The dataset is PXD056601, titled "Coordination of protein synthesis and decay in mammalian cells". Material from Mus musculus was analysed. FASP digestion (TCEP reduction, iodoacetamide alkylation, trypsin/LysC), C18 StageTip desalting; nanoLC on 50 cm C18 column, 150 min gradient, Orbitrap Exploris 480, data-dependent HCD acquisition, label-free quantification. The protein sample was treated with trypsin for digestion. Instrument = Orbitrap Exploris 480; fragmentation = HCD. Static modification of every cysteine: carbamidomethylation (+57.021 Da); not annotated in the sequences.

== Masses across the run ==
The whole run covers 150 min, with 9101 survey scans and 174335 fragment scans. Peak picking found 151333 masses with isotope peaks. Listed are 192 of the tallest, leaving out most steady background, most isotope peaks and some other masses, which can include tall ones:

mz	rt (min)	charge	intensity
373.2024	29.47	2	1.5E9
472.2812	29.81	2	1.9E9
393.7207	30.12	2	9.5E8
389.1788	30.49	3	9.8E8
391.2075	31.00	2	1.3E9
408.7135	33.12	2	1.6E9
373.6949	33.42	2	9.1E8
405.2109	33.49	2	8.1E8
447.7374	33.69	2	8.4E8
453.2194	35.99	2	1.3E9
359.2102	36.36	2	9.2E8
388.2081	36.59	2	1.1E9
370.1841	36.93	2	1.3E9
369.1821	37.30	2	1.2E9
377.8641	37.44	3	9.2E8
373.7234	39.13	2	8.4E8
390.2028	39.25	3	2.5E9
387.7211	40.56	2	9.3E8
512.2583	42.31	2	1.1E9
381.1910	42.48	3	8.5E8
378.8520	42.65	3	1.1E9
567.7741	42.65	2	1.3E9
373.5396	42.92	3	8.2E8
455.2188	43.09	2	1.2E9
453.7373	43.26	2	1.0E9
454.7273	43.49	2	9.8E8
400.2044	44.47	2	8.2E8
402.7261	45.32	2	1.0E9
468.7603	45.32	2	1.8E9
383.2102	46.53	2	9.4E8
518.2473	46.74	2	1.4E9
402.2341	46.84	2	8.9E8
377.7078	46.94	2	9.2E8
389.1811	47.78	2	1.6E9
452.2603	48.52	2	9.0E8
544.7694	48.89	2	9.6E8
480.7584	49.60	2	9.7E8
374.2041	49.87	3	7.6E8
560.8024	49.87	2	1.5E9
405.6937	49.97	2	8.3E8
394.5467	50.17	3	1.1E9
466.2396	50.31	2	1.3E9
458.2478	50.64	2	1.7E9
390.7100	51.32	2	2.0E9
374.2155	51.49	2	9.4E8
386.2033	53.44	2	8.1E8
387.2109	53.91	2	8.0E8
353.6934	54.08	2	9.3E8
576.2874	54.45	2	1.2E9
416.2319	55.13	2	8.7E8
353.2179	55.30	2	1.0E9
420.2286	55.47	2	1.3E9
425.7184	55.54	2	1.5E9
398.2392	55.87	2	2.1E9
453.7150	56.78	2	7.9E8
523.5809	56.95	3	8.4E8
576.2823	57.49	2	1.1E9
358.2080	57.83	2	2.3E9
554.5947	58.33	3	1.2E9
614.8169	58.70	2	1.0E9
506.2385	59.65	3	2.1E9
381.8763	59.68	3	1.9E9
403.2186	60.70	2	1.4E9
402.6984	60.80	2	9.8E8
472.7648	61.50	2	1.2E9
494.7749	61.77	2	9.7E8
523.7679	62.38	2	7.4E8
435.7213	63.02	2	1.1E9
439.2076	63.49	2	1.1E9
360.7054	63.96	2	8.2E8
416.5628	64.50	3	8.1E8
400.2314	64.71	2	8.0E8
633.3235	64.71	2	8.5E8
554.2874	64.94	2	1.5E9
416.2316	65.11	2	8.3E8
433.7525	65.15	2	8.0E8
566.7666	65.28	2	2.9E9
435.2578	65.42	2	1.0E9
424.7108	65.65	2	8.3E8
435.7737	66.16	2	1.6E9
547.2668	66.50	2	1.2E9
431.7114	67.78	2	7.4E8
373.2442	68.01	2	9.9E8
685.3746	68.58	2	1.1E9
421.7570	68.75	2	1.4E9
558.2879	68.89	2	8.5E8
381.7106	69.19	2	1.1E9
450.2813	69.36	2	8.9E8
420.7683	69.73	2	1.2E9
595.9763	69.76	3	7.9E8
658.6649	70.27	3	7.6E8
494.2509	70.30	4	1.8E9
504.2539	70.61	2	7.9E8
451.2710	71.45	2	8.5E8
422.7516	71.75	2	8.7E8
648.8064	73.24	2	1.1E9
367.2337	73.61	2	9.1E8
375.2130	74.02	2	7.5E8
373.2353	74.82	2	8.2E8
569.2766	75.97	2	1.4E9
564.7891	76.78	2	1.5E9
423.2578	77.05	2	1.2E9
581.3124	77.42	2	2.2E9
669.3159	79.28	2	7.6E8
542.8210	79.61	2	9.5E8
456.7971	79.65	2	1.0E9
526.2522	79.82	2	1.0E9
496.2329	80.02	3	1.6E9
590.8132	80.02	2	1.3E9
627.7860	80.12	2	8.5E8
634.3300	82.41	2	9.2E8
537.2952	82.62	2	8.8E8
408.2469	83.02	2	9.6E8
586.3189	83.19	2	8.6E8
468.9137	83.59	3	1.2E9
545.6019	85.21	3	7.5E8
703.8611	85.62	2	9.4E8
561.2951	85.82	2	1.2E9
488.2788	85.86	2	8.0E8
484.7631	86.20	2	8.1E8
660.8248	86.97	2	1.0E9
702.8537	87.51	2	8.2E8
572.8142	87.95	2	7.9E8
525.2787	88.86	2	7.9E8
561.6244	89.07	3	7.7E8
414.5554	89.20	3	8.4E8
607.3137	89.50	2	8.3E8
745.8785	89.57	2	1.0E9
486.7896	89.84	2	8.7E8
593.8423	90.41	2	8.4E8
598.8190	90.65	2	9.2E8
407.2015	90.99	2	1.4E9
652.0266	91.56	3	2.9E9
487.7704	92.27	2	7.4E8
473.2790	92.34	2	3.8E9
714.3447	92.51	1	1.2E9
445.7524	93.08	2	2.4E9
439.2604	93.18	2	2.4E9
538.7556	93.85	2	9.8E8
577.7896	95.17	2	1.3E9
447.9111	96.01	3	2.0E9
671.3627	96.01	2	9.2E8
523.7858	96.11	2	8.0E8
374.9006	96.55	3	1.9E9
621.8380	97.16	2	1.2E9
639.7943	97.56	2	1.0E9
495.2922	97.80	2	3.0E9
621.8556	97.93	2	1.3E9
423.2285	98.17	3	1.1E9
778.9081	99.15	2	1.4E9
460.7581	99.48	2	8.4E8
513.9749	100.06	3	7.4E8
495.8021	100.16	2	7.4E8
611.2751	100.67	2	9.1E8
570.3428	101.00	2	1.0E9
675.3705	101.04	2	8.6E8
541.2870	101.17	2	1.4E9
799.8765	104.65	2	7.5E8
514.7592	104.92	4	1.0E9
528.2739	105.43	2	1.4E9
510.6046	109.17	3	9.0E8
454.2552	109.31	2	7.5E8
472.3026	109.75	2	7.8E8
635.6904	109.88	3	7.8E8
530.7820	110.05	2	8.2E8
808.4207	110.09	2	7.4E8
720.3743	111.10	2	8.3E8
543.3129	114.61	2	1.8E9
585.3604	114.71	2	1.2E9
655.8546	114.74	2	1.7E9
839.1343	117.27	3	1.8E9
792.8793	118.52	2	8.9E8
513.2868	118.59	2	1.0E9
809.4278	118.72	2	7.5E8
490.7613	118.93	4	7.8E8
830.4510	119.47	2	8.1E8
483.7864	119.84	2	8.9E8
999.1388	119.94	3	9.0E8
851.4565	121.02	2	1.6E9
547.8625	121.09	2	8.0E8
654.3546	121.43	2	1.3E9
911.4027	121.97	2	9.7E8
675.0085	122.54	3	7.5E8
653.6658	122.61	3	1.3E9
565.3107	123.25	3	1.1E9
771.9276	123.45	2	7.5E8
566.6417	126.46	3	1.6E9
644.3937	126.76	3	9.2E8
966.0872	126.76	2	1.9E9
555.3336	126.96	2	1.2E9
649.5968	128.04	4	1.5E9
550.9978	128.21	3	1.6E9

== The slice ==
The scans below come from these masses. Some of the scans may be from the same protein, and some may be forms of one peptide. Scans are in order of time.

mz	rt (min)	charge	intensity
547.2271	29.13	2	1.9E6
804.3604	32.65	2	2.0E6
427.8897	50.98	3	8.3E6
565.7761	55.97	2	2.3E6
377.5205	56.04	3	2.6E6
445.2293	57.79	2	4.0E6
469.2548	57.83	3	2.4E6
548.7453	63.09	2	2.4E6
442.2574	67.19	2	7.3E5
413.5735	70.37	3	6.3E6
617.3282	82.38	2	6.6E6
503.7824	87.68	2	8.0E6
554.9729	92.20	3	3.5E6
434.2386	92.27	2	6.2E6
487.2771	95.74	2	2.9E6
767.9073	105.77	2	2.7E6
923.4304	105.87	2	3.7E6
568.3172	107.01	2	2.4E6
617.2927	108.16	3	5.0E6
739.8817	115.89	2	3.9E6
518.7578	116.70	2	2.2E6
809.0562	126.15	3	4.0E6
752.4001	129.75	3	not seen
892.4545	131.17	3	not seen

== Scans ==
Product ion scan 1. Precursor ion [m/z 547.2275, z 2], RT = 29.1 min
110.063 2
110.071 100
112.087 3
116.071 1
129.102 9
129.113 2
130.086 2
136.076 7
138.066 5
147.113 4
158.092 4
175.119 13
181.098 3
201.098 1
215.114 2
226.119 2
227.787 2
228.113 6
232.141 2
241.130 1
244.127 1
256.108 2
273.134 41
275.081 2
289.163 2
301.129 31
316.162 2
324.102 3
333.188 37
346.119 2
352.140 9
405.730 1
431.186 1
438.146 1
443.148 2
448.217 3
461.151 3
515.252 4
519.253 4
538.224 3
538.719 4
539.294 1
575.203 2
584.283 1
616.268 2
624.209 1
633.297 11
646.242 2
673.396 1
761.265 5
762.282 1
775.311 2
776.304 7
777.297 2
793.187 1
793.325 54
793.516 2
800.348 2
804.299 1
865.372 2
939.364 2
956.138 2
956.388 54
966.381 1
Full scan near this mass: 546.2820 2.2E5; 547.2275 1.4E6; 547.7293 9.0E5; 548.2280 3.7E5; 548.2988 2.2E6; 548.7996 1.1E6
Peptide: HYCNADTGR
Confidence: almost certain, 99%
Not ruled out: none in contention
Source protein: Kinetochore-associated protein 1 (Kntc1, Q8C3Y4)
Peak identities:
H immonium 110.071
R-NH3 immonium 112.087
R immonium 129.113
Y immonium 136.076
y1-NH3 158.092
y1 175.119
y2-NH3 215.114
y2 232.141
a2 273.134
int(CN) 275.081
b2 301.129
y3-NH3 316.162
int(YC) 324.102
y3 333.188
int(CNA) 346.119
y4-NH3 431.186
int(YCN) 438.146
b3-H2O 443.148
y4 448.217
y5 519.253
prec-H2O^2+ 538.224
prec-NH3^2+ 538.719
b4 575.203
y6-NH3 616.268
y6 633.297
b5 646.242
b6 761.265
y7-H2O 775.311
y7-NH3 776.304
y7 793.325
y8-NH3 939.364
y8 956.388

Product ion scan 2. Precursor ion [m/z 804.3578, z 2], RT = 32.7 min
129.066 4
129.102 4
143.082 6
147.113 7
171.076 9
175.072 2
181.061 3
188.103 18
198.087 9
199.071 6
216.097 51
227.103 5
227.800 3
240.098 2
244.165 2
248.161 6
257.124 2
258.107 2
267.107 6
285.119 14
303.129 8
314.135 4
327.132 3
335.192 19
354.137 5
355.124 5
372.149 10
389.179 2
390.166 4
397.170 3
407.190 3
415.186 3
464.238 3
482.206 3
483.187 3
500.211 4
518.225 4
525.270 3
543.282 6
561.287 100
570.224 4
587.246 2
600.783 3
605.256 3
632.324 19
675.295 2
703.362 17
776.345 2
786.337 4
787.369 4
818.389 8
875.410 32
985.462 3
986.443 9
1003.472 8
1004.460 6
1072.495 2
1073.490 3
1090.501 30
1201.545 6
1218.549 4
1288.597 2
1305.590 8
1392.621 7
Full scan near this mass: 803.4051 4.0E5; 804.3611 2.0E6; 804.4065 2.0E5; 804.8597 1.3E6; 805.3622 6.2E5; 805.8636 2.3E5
Peptide: NTSSQSQGDAAPESTK
Confidence: almost certain, 99%
Not ruled out: none in contention
Source protein: Kinetochore-associated protein 1 (Kntc1, Q8C3Y4)
Peak identities:
y1-H2O 129.102
int(AA) 143.082
y1 147.113
int(SS) 175.072
a2 188.103
b2-H2O 198.087
b2-NH3 199.071
b2 216.097
int(PE) 227.103
y2 248.161
int(DAA) 258.107
b3-H2O 285.119
b3 303.129
int(PES) 314.135
y3 335.192
b4-H2O 372.149
b4 390.166
y4 464.238
b5-H2O 500.211
b5 518.225
y5-H2O 543.282
y5 561.287
b6-H2O 587.246
y12-H2O^2+ 600.783
b6 605.256
y6 632.324
y7 703.362
y8 818.389
y9 875.410
y10-H2O 985.462
y10-NH3 986.443
y10 1003.472
y11-H2O 1072.495
y11 1090.501
y12 1218.549
y13 1305.590
y14 1392.621

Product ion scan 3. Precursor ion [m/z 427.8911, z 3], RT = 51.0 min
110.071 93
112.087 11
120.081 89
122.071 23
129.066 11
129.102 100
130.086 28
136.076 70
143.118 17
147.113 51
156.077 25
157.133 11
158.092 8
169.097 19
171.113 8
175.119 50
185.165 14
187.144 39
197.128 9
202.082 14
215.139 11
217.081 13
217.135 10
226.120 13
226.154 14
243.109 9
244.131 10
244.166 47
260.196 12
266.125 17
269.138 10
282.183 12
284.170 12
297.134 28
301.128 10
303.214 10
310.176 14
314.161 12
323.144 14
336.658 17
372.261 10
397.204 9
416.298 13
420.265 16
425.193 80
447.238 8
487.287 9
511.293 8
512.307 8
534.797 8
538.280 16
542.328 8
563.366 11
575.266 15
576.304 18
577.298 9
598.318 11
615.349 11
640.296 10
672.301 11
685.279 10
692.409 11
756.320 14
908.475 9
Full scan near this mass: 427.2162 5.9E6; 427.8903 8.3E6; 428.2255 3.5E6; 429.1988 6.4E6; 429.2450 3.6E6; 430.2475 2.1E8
Peptide: KDESEEFLKR with an M+1 precursor
Confidence: highly likely, 95%
Not ruled out: none in contention
Source protein: Kinetochore-associated protein 1 (Kntc1, Q8C3Y4)
Peak identities:
R-NH3 immonium 112.087
F immonium 120.081
y1-NH3 158.092
y1 175.119
b2-H2O 226.120
b2 244.131
y2 303.214
y3 416.298
y4 563.366
y5 692.409
y7 908.475

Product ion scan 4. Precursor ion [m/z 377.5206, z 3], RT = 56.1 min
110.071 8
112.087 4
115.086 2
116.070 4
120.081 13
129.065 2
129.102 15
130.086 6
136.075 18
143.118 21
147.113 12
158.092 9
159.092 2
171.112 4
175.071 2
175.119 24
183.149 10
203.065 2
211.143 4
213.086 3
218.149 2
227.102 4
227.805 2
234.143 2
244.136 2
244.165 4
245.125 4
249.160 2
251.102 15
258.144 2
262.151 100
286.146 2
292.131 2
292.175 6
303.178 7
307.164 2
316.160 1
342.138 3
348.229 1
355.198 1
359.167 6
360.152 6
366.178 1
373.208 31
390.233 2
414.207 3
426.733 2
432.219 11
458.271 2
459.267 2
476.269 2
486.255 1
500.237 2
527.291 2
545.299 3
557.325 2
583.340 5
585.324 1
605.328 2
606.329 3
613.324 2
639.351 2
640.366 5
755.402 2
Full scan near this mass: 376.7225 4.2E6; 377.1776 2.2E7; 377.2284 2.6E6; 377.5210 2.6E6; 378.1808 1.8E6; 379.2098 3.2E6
Peptide: DYPDIHTAAK
Confidence: almost certain, 99%
Not ruled out: none in contention
Source protein: Kinetochore-associated protein 1 (Kntc1, Q8C3Y4)
Peak identities:
H immonium 110.071
y1-H2O 129.102
y1-NH3 130.086
Y immonium 136.075
y1 147.113
y2 218.149
a2 251.102
int(DIH) 366.178
y4-NH3 373.208
y4 390.233
y8^2+ 426.733
y5 527.291
y7 755.402
Likely interfering peptide: LKEDVLEQR (3+), giving y1 175.119, y2 303.178, y3 432.219, b4 486.255, y4 545.299, b5 585.324

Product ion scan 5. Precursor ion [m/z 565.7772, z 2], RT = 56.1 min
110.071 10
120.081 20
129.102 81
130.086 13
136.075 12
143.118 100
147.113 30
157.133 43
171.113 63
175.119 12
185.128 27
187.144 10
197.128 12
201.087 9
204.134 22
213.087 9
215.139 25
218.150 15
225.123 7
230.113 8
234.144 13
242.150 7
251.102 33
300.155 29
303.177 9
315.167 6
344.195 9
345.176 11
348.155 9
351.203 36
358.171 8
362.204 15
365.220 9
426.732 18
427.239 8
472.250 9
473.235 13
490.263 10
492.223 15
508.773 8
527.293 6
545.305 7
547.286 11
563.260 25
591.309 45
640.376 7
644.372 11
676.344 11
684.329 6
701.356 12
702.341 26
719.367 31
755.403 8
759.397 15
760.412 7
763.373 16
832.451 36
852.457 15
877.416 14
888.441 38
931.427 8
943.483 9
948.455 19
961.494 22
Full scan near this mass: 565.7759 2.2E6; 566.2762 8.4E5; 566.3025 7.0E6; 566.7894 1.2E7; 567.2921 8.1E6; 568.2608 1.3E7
The same neutral mass as scan 4, at another charge and at about the same time. Recurring here: that scan's y1, y2, y5, y7 and y8^2+.
Peptide: DYPDIHTAAK
Confidence: highly likely, 90%
Not ruled out: none in contention
Source protein: Kinetochore-associated protein 1 (Kntc1, Q8C3Y4)
Peak identities:
H immonium 110.071
y1-H2O 129.102
y1-NH3 130.086
Y immonium 136.075
y1 147.113
y2 218.150
a2 251.102
a3 348.155
y8^2+ 426.732
y5 527.293
y6 640.376
y7 755.403
y8 852.457
Likely interfering peptide: LKEDVLEQR (2+), giving y1 175.119, y2 303.177, y4 545.305, y5 644.372, y6 759.397, y7 888.441

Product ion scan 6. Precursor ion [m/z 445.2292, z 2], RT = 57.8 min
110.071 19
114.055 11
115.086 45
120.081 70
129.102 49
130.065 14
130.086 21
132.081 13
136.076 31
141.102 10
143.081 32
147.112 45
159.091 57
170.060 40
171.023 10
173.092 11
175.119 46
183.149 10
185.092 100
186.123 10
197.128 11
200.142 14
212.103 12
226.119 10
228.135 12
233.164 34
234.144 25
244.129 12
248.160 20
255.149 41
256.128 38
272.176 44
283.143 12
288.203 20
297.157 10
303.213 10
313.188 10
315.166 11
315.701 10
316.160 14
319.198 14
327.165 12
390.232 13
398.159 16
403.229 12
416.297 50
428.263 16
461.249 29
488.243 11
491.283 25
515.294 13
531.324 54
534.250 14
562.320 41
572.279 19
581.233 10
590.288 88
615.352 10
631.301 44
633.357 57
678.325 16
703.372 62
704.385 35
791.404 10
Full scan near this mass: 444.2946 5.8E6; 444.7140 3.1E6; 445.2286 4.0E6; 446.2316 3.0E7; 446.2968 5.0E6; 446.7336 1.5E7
Peptide: WLEQASR
Confidence: almost certain, 99%
Not ruled out: none in contention
Source protein: Kinetochore-associated protein 1 (Kntc1, Q8C3Y4)
Peak identities:
W immonium 159.091
y1 175.119
a2 272.176
y3-NH3 316.160
y4 461.249
y5-H2O 572.279
y5 590.288
y6 703.372

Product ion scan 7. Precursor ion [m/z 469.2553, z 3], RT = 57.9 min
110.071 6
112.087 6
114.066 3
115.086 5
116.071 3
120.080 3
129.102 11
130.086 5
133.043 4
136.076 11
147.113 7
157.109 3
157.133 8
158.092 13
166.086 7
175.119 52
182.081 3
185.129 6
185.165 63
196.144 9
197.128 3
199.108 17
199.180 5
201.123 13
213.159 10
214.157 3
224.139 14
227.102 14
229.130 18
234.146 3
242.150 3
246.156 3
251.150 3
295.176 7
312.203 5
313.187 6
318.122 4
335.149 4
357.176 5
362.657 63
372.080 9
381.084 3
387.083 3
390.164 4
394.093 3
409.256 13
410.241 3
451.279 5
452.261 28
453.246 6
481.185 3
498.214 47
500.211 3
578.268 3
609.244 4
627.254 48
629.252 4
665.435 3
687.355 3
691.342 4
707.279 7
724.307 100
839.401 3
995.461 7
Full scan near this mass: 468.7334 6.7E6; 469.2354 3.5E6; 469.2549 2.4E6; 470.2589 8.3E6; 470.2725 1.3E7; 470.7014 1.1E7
Peptide: LALISSDKSEQSK
Confidence: highly likely, 90%
Not ruled out: none in contention
Source protein: Kinetochore-associated protein 1 (Kntc1, Q8C3Y4)
Peak identities:
y1-H2O 129.102
y1-NH3 130.086
y1 147.113
a2 157.133
b2 185.129
y2 234.146
y5 578.268
y9 995.461

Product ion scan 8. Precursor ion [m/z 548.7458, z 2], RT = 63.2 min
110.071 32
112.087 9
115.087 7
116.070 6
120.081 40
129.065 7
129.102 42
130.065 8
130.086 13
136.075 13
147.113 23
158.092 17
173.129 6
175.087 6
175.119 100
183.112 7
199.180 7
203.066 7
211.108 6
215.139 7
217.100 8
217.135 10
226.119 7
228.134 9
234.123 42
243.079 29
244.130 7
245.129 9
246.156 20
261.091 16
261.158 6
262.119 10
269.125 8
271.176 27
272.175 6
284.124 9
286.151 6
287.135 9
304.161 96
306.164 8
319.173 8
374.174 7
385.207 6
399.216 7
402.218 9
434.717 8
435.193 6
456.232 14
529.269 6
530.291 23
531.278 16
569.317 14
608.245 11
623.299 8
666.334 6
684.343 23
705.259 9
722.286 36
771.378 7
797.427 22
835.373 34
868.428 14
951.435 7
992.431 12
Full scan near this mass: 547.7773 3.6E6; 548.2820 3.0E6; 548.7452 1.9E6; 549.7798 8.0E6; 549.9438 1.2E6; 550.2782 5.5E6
Peptide: NFLNSCDAR
Confidence: almost certain, 99%
Not ruled out: none in contention
Source protein: Kinetochore-associated protein 1 (Kntc1, Q8C3Y4)
Peak identities:
R-NH3 immonium 112.087
F immonium 120.081
y1-NH3 158.092
y1 175.119
a2 234.123
y2 246.156
b2 262.119
y5 608.245
y6-NH3 705.259
y6 722.286
y7 835.373

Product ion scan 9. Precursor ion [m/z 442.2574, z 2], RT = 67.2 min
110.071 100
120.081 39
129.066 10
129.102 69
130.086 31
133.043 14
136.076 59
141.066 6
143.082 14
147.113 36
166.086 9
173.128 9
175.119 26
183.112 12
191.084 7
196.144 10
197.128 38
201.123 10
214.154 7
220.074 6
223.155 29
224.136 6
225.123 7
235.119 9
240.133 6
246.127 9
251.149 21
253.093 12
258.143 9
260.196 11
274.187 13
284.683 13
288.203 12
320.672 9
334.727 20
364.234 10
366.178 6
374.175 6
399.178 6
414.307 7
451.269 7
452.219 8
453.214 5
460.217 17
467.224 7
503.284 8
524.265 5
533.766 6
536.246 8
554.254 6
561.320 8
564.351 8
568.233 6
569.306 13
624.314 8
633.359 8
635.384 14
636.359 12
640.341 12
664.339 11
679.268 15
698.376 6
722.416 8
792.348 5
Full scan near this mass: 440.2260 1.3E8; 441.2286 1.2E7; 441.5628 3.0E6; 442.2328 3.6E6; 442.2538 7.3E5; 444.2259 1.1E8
Peptide: HIIMELK
Confidence: highly likely, 95%
Not ruled out: none in contention
Source protein: Kinetochore-associated protein 1 (Kntc1, Q8C3Y4)
Peak identities:
H immonium 110.071
y1-H2O 129.102
y1-NH3 130.086
y1 147.113
a2 223.155
b2 251.149
y2 260.196
b3 364.234
int(IME) 374.175
b5 624.314
y5 633.359

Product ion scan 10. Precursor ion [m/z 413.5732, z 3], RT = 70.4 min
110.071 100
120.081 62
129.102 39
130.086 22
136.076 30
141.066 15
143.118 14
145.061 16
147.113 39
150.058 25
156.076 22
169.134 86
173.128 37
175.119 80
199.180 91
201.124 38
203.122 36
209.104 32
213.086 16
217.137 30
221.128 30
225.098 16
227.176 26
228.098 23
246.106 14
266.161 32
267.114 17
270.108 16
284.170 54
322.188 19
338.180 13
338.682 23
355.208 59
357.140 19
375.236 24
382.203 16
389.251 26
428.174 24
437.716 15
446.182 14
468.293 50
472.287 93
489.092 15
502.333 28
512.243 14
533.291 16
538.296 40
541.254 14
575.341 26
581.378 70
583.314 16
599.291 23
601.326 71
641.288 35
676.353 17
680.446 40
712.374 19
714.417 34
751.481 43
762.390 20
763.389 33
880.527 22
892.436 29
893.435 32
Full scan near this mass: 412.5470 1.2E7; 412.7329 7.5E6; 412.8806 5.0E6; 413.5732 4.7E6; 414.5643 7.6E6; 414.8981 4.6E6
Peptide: LSGTEAVLIAHK
Confidence: almost certain, 99%
Not ruled out: none in contention
Source protein: Kinetochore-associated protein 1 (Kntc1, Q8C3Y4)
Peak identities:
H immonium 110.071
y1-H2O 129.102
y1-NH3 130.086
y1 147.113
a2 173.128
b2 201.124
y2-H2O 266.161
y2 284.170
int(IAH) 322.188
y3-NH3 338.180
y3 355.208
y4 468.293
y5 581.378
y6 680.446
y7 751.481
y8 880.527
Likely interfering peptide: RPEEEVLTLR (3+), giving y1 175.119, y3 389.251, y4 502.333, b4 512.243, b5 641.288

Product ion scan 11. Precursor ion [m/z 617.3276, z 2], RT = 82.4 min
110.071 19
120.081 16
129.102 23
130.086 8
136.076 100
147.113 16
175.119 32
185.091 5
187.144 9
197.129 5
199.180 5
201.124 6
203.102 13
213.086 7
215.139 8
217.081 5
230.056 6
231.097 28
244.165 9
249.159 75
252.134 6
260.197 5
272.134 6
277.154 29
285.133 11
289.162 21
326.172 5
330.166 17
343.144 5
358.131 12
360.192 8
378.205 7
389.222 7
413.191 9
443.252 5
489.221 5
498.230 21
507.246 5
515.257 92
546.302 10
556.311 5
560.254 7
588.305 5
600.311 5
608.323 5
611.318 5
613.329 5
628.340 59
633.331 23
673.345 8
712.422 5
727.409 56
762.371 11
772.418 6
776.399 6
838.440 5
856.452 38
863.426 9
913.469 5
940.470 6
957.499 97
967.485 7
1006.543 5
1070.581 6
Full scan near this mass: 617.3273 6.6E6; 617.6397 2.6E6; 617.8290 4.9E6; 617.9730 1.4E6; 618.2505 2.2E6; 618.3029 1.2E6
Peptide: YLTEVLPENR
Confidence: almost certain, 99%
Not ruled out: none in contention
Source protein: Kinetochore-associated protein 1 (Kntc1, Q8C3Y4)
Peak identities:
Y immonium 136.076
y1 175.119
int(LT-CO) 187.144
int(LT-H2O) 197.129
int(TE-CO) 203.102
int(TE-H2O) 213.086
int(LT) 215.139
int(TE) 231.097
a2 249.159
y2-NH3 272.134
b2 277.154
y2 289.162
int(TEV) 330.166
b3-H2O 360.192
b3 378.205
int(LTEV) 443.252
y4-NH3 498.230
b4 507.246
y4 515.257
b5-H2O 588.305
prec-H2O^2+ 608.323
y5-NH3 611.318
y5 628.340
y6 727.409
y7-H2O 838.440
y7 856.452
y8-NH3 940.470
y8 957.499
y9 1070.581
Likely interfering peptide: FHQFLVSETESGNISR (3+), giving b2 285.133, b3 413.191, y5 546.302, y6 633.331, b5 673.345, y7 762.371, b6 772.418, y8 863.426

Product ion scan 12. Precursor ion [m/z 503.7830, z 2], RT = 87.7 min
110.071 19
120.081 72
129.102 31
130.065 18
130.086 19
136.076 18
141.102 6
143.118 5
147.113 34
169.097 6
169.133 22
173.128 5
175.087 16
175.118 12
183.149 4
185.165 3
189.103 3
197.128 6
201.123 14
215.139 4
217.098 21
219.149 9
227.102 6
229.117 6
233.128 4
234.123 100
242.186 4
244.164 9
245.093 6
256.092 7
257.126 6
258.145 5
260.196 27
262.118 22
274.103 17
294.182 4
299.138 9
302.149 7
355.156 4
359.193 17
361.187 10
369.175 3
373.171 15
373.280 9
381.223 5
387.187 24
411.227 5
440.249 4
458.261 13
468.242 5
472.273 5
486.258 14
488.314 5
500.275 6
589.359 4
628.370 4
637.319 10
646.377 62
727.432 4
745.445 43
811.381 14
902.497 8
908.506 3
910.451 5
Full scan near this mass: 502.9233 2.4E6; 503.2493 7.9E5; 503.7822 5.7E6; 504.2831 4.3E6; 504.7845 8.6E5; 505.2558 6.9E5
Peptide: NFVGTDIIK
Confidence: almost certain, 99%
Not ruled out: none in contention
Source protein: Kinetochore-associated protein 1 (Kntc1, Q8C3Y4)
Peak identities:
F immonium 120.081
y1-H2O 129.102
y1-NH3 130.086
y1 147.113
int(DI-CO) 201.123
int(DI) 229.117
a2 234.123
y2-H2O 242.186
b2-NH3 245.093
int(GTD-H2O) 256.092
int(VGT) 258.145
y2 260.196
b2 262.118
int(GTD) 274.103
b3 361.187
int(VGTD) 373.171
y3 373.280
int(GTDI) 387.187
y5 589.359
y6-H2O 628.370
y6 646.377
y7-H2O 727.432
y7 745.445

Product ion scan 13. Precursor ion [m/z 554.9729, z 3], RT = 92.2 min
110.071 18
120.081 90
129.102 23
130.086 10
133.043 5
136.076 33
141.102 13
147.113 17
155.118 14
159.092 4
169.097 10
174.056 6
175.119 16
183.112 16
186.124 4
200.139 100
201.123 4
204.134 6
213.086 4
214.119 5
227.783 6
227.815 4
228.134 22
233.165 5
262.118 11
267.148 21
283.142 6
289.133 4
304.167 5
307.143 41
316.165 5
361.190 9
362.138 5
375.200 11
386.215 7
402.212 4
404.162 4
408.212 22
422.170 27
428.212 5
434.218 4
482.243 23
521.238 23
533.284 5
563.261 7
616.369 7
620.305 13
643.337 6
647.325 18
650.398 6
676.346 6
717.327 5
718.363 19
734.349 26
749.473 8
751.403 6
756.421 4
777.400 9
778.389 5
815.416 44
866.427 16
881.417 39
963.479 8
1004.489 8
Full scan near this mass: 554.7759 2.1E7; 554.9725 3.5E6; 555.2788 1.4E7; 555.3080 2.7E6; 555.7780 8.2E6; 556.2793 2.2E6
Peptide: KENVTALYQADLLGK
Confidence: highly likely, 90%
Not ruled out: none in contention
Source protein: Kinetochore-associated protein 1 (Kntc1, Q8C3Y4)
Peak identities:
y1-H2O 129.102
y1-NH3 130.086
Y immonium 136.076
y1 147.113
y2-H2O 186.124
y2 204.134
y6 616.369
b6 643.337
b7 756.421

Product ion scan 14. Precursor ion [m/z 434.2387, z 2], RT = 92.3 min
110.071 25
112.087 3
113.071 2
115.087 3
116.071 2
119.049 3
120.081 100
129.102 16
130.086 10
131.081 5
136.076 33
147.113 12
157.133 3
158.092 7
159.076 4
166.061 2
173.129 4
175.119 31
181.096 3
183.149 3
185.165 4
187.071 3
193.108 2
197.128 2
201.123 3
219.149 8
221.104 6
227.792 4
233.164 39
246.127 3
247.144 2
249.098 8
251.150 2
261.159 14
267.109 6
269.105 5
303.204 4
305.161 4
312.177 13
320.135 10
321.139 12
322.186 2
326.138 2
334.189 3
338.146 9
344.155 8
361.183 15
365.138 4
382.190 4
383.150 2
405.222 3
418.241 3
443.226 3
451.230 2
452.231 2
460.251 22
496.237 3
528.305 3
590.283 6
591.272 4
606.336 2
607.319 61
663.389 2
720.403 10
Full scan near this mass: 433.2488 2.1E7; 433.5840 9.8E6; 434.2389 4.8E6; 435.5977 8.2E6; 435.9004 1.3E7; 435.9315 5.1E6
Peptide: FLFVGER
Confidence: almost certain, 98%
Not ruled out: none in contention
Source protein: Kinetochore-associated protein 1 (Kntc1, Q8C3Y4)
Peak identities:
R-NH3 immonium 112.087
F immonium 120.081
y1-NH3 158.092
int(GE-CO) 159.076
y1 175.119
int(GE) 187.071
int(FV-CO) 219.149
a2 233.164
int(FV) 247.144
b2 261.159
y3-NH3 344.155
y3 361.183
y4-NH3 443.226
y4 460.251
y5 607.319
y6 720.403

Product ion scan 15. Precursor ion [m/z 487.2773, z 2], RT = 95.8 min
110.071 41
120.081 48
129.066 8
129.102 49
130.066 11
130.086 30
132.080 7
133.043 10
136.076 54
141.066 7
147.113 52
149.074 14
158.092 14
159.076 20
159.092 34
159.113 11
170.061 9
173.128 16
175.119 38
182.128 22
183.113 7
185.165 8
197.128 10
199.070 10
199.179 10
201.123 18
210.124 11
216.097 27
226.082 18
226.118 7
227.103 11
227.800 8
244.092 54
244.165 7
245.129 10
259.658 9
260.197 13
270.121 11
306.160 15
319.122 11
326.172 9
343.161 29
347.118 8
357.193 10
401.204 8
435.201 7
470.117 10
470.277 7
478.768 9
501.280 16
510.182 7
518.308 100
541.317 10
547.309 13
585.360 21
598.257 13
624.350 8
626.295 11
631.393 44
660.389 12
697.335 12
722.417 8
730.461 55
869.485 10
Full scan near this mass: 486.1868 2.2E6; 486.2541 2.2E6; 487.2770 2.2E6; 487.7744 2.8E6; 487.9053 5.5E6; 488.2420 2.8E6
Peptide: NEVIPFVR
Confidence: highly likely, 95%
Not ruled out: none in contention
Source protein: Kinetochore-associated protein 1 (Kntc1, Q8C3Y4)
Peak identities:
F immonium 120.081
y1-NH3 158.092
y1 175.119
a2 216.097
b2-H2O 226.082
b2 244.092
y4^2+ 259.658
b3 343.161
prec-NH3^2+ 478.768
y4-NH3 501.280
y4 518.308
y5 631.393
y6 730.461

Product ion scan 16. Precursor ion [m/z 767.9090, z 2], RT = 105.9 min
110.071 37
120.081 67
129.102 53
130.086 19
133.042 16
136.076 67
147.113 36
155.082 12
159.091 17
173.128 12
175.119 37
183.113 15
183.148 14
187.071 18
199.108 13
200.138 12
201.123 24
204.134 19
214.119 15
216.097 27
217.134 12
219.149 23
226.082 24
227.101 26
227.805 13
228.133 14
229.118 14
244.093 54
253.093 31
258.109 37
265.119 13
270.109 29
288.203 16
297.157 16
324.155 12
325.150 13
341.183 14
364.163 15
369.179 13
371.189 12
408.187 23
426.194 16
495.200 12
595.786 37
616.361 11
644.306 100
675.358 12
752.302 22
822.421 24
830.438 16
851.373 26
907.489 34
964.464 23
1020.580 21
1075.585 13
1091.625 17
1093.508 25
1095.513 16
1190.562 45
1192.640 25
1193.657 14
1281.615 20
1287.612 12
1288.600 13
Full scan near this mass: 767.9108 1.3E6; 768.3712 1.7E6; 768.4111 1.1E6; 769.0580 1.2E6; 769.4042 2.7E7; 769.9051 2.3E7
Against scan 13, the neutral mass is about 128.09 Da lighter. The peaks in common include that scan's y1, y2 and y6.
Peptide: ENVTALYQADLLGK
Confidence: almost certain, 99%
Not ruled out: none in contention
Source protein: Kinetochore-associated protein 1 (Kntc1, Q8C3Y4)
Peak identities:
y1-H2O 129.102
y1-NH3 130.086
Y immonium 136.076
y1 147.113
y2 204.134
a2 216.097
b2-H2O 226.082
b2 244.093
b3-H2O 325.150
b4-H2O 426.194
y6 616.361
y8 907.489
y9 1020.580
y10 1091.625
y11 1192.640
Likely interfering peptide: VFPPEIVEQMGCK (2+), giving y3 364.163, y6 752.302, y7 851.373, y8 964.464, y9 1093.508, y11 1287.612

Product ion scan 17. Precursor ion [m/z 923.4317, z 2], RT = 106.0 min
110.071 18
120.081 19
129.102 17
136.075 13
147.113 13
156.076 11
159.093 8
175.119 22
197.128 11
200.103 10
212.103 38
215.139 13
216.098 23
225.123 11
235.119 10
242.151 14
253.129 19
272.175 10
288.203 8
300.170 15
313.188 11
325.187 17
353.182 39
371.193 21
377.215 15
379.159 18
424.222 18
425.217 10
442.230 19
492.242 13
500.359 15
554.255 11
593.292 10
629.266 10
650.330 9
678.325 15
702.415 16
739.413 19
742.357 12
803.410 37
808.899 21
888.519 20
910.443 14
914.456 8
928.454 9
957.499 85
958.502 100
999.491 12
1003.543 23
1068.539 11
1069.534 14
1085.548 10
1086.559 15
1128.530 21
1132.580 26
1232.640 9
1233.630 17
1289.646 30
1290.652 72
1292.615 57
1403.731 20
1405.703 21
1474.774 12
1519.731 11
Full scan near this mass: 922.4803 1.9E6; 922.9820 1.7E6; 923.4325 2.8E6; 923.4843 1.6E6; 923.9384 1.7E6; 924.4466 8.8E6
Peptide: NDPNLCEDSVSDLVLR
Confidence: almost certain, 99%
Not ruled out: none in contention
Source protein: Kinetochore-associated protein 1 (Kntc1, Q8C3Y4)
Peak identities:
y1 175.119
y2 288.203
y4 500.359
b5 554.255
y6 702.415
y14^2+ 808.899
y8 888.519
y9 1003.543
y10 1132.580
y11 1292.615
y12 1405.703
y13 1519.731
Likely interfering peptide: AYHEQLSVAEITNACFEPANQM[Oxidation]VK (3+), giving y1 147.113, b5 629.266, b6 742.357, y7 803.410, b8 928.454, b9 999.491, b10 1128.530

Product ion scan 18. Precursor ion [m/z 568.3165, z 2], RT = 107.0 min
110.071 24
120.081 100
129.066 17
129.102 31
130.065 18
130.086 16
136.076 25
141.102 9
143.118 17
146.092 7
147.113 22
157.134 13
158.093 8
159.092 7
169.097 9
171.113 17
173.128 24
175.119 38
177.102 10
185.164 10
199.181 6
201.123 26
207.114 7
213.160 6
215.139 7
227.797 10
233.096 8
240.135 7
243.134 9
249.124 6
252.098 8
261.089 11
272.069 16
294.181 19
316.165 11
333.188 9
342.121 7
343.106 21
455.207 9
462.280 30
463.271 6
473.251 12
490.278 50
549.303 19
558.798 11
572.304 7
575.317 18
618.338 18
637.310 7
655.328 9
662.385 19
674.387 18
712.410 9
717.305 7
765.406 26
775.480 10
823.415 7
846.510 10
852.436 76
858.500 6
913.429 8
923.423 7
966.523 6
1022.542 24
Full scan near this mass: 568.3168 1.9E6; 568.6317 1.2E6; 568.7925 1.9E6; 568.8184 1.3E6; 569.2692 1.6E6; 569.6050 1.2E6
Peptide: LGISFQPAFR
Confidence: almost certain, 99%
Not ruled out: none in contention
Source protein: Kinetochore-associated protein 1 (Kntc1, Q8C3Y4)
Peak identities:
F immonium 120.081
a2 143.118
y1-NH3 158.093
b2 171.113
y1 175.119
int(PAF) 316.165
y4-NH3 473.251
y4 490.278
y5 618.338
y6 765.406
y7 852.436
y9 1022.542

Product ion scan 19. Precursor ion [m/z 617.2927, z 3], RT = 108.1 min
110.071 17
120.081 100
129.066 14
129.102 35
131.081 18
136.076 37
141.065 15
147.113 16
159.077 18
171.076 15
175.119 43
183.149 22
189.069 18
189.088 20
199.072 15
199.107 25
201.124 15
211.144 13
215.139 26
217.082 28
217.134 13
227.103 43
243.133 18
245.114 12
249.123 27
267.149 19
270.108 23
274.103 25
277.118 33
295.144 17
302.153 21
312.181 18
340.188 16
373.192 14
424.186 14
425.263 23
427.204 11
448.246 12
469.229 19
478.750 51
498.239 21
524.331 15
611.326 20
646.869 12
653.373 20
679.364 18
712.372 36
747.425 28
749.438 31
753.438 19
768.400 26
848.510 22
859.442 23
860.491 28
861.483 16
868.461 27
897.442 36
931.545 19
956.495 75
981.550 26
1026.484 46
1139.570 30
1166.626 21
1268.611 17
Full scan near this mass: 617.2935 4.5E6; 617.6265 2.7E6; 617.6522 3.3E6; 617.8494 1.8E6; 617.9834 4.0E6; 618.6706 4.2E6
Peptide: ASEFFELEEDEVLHR
Confidence: almost certain, 99%
Not ruled out: none in contention
Source protein: Kinetochore-associated protein 1 (Kntc1, Q8C3Y4)
Peak identities:
H immonium 110.071
F immonium 120.081
a2 131.081
b2-H2O 141.065
b2 159.077
y1 175.119
b3-H2O 270.108
y2 312.181
int(EFF) 424.186
y3 425.263
y4 524.331
y5 653.373
y6 768.400
y7 897.442
y8 1026.484
y9 1139.570
y10 1268.611
Likely interfering peptide: ESPEIEPLPFTLAHDR (3+), giving b2 217.082, y3 427.204, y4 498.239, y5 611.326, y6 712.372, y7 859.442, y8 956.495, y10 1166.626

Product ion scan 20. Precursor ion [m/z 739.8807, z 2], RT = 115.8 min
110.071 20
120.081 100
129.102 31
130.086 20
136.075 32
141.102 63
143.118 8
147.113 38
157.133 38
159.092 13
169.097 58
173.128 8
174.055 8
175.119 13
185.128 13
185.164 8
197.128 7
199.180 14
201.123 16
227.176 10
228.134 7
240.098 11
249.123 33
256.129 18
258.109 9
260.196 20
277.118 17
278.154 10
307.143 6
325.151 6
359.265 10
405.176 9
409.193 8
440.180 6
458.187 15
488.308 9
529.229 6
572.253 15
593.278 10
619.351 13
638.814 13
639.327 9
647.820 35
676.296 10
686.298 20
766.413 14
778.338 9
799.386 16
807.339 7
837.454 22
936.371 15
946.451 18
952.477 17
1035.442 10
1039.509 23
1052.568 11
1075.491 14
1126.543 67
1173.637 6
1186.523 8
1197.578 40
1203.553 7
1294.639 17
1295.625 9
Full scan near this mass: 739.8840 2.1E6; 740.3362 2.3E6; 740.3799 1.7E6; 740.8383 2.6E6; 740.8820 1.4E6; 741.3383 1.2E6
Peptide: ALPASSDAFMEVLK
Confidence: almost certain, 99%
Not ruled out: none in contention
Source protein: Kinetochore-associated protein 1 (Kntc1, Q8C3Y4)
Peak identities:
F immonium 120.081
y1-H2O 129.102
y1-NH3 130.086
int(PA-CO) 141.102
y1 147.113
a2 157.133
int(PA) 169.097
b2 185.128
int(PAS) 256.129
y2 260.196
y3 359.265
int(PASSD) 458.187
y4 488.308
y5 619.351
y12-H2O^2+ 638.814
y12^2+ 647.820
y6 766.413
y7 837.454
y8 952.477
y9 1039.509
y10 1126.543
y11 1197.578
y12 1294.639
Likely interfering peptide: FEQEFLNYMMK (2+), giving b2 277.118, y2 278.154, b3 405.176, y3 409.193, y4 572.253, y5 686.298, y6 799.386, y7 946.451, y8 1075.491, y9 1203.553

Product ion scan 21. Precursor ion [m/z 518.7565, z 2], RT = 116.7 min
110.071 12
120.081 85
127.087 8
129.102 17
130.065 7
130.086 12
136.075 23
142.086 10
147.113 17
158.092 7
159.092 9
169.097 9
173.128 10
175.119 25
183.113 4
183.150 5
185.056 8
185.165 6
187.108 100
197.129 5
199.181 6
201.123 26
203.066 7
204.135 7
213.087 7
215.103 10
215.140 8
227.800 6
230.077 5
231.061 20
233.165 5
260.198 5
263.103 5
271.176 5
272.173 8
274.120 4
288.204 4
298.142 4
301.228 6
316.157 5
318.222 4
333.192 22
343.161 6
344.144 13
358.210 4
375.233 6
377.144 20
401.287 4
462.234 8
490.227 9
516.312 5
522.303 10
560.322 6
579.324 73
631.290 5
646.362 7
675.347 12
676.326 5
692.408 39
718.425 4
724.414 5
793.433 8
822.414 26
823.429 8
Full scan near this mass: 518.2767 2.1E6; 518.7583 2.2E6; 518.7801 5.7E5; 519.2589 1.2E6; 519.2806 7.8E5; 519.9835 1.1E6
Peptide: DVFDNLWK
Confidence: almost certain, 99%
Not ruled out: none in contention
Source protein: Kinetochore-associated protein 1 (Kntc1, Q8C3Y4)
Peak identities:
F immonium 120.081
y1-H2O 129.102
y1-NH3 130.086
y1 147.113
W immonium 159.092
a2 187.108
b2 215.103
y2 333.192
int(DNL) 343.161
int(FDN) 377.144
int(FDNL) 490.227
y4 560.322
y5 675.347
y6 822.414
Likely interfering peptide: DDLLGFSLR (2+), giving y1 175.119, b2 231.061, y2 288.204, b3 344.144, y3 375.233, y4 522.303, y5 579.324, y6 692.408

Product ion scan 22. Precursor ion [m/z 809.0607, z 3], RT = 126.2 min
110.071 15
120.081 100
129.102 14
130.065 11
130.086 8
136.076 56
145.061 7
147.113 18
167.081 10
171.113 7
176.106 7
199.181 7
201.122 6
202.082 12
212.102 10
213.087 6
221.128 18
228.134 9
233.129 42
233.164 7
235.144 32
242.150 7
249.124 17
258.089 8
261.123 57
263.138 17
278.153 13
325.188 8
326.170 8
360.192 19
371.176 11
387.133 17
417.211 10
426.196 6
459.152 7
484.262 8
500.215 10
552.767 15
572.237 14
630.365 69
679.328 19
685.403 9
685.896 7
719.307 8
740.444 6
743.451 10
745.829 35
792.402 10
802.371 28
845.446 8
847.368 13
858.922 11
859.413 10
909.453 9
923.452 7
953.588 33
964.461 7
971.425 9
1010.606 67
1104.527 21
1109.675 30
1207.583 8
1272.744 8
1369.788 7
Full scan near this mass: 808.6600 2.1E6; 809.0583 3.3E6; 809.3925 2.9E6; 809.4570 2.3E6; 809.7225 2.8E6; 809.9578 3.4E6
Peptide: HCGKPVPADAAPCEILQTFLGGS
Confidence: about even, 60%
Not ruled out: none of these (about even, 40%)
Source protein: Kinetochore-associated protein 1 (Kntc1, Q8C3Y4), if the peptide is right
Peak identities:
H immonium 110.071
F immonium 120.081
y2-H2O 145.061
y3-H2O 202.082
int(LGG) 228.134
int(PCE) 387.133
int(PADAA) 426.196
int(PCEI) 500.215
b11^2+ 552.767
b6 679.328
b14^2+ 745.829
b15^2+ 802.371
b16^2+ 858.922
b18-H2O^2+ 964.461
b11 1104.527
Likely interfering peptide: FTPYVGPIIPCILK (2+), giving y1 147.113, b2 249.124, y5 630.365, y6 743.451, y8 953.588, y9 1010.606, y10 1109.675, y11 1272.744, y12 1369.788

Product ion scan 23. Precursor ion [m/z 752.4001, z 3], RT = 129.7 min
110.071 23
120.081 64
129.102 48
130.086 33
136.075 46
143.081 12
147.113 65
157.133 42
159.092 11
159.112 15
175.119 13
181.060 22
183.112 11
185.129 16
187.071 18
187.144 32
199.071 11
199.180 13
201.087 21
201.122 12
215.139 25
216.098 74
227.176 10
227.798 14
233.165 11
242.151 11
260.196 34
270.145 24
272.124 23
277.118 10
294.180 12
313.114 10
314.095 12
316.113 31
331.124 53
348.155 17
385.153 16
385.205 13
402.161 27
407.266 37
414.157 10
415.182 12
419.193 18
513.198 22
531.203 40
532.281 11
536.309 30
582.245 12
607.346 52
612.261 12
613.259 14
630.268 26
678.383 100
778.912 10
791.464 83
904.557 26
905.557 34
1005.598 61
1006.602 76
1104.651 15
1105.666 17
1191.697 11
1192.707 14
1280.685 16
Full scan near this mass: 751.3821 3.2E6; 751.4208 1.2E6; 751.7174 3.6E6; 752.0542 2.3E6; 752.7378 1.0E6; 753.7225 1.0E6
Peptide: ALQCLLYLADKETIESLFK
Confidence: highly likely, 90%
Not ruled out: none in contention
Source protein: Kinetochore-associated protein 1 (Kntc1, Q8C3Y4)
Peak identities:
F immonium 120.081
y1-H2O 129.102
y1-NH3 130.086
Y immonium 136.075
y1 147.113
a2 157.133
b2 185.129
y2 294.180
y3 407.266
y13^2+ 778.912
y11 1280.685
Likely interfering peptide: SQDAEVGDGTTSVTLLAAEFLK (3+), giving b2 216.098, y2 260.196, b3 331.124, b4 402.161, b5 531.203, y4 536.309, y5 607.346, y6 678.383, y7 791.464, y8 904.557, y9 1005.598, y11 1191.697

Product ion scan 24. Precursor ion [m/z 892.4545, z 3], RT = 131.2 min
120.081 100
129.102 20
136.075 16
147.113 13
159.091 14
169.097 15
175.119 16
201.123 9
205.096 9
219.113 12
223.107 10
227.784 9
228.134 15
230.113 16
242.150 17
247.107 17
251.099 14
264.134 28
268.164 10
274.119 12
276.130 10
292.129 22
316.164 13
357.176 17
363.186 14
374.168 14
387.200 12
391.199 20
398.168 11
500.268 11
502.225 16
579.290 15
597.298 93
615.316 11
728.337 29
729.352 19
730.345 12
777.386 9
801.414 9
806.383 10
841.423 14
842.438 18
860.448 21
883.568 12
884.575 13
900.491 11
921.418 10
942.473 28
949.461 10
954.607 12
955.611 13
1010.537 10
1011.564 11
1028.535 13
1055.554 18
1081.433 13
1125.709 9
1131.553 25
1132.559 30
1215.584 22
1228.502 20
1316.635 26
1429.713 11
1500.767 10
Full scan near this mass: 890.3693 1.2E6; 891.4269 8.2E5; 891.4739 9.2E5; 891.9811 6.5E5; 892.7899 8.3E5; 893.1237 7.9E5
Peptide: QYVQLDLPAFALTCLTLMPHSEK
Confidence: almost certain, 99%
Not ruled out: none in contention
Source protein: Kinetochore-associated protein 1 (Kntc1, Q8C3Y4)
Peak identities:
F immonium 120.081
y1-H2O 129.102
Y immonium 136.075
y1 147.113
int(PA) 169.097
int(AF) 219.113
int(VQ) 228.134
int(QL) 242.150
a2 264.134
b2-H2O 274.119
b2 292.129
int(PAF) 316.164
int(QLD) 357.176
y3 363.186
b3-NH3 374.168
int(PAFA) 387.200
b3 391.199
b4-NH3 502.225
y5-H2O 579.290
y5 597.298
b5-NH3 615.316
y6 728.337
b6-H2O 729.352
b6-NH3 730.345
y7 841.423
b7-H2O 842.438
b7 860.448
y8 942.473
b9-H2O 1010.537
b9 1028.535
y9 1055.554
y10 1215.584
y11 1316.635
y12 1429.713
y13 1500.767

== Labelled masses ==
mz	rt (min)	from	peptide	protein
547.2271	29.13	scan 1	HYCNADTGR	Kntc1
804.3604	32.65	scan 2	NTSSQSQGDAAPESTK	Kntc1
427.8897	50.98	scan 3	KDESEEFLKR with an M+1 precursor	Kntc1
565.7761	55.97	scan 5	DYPDIHTAAK	Kntc1
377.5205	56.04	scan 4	DYPDIHTAAK	Kntc1
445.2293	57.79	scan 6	WLEQASR	Kntc1
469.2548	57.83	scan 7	LALISSDKSEQSK	Kntc1
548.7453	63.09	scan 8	NFLNSCDAR	Kntc1
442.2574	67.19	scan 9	HIIMELK	Kntc1
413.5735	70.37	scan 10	LSGTEAVLIAHK	Kntc1
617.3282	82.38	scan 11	YLTEVLPENR	Kntc1
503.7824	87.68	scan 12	NFVGTDIIK	Kntc1
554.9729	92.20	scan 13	KENVTALYQADLLGK	Kntc1
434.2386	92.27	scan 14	FLFVGER	Kntc1
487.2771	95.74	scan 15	NEVIPFVR	Kntc1
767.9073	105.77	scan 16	ENVTALYQADLLGK	Kntc1
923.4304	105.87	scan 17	NDPNLCEDSVSDLVLR	Kntc1
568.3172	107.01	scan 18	LGISFQPAFR	Kntc1
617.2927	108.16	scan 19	ASEFFELEEDEVLHR	Kntc1
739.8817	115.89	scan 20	ALPASSDAFMEVLK	Kntc1
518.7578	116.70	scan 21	DVFDNLWK	Kntc1
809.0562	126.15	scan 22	HCGKPVPADAAPCEILQTFLGGS (uncertain)	Kntc1, if the peptide is right
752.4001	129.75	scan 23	ALQCLLYLADKETIESLFK	Kntc1
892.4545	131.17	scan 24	QYVQLDLPAFALTCLTLMPHSEK	Kntc1

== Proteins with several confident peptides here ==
- Scans 1, 2, 3, 4, 5, 6, 7, 8, 9, 10, 11, 12, 13, 14, 15, 16, 17, 18, 19, 20, 21, 23 and 24: 22 peptides of Kinetochore-associated protein 1 (Kntc1, Q8C3Y4). These scans cover residues 24-38, 98-104, 247-255, 375-400, 439-451, 505-518, 607-614, 627-633, 977-986, 1093-1101, 1310-1316, 1356-1363, 1414-1423, 1472-1487, 1744-1755, 1792-1801, 1833-1847, 1888-1906, 2064-2086 and 2093-2101 of its 2207 residues. Scan 22 may belong here too.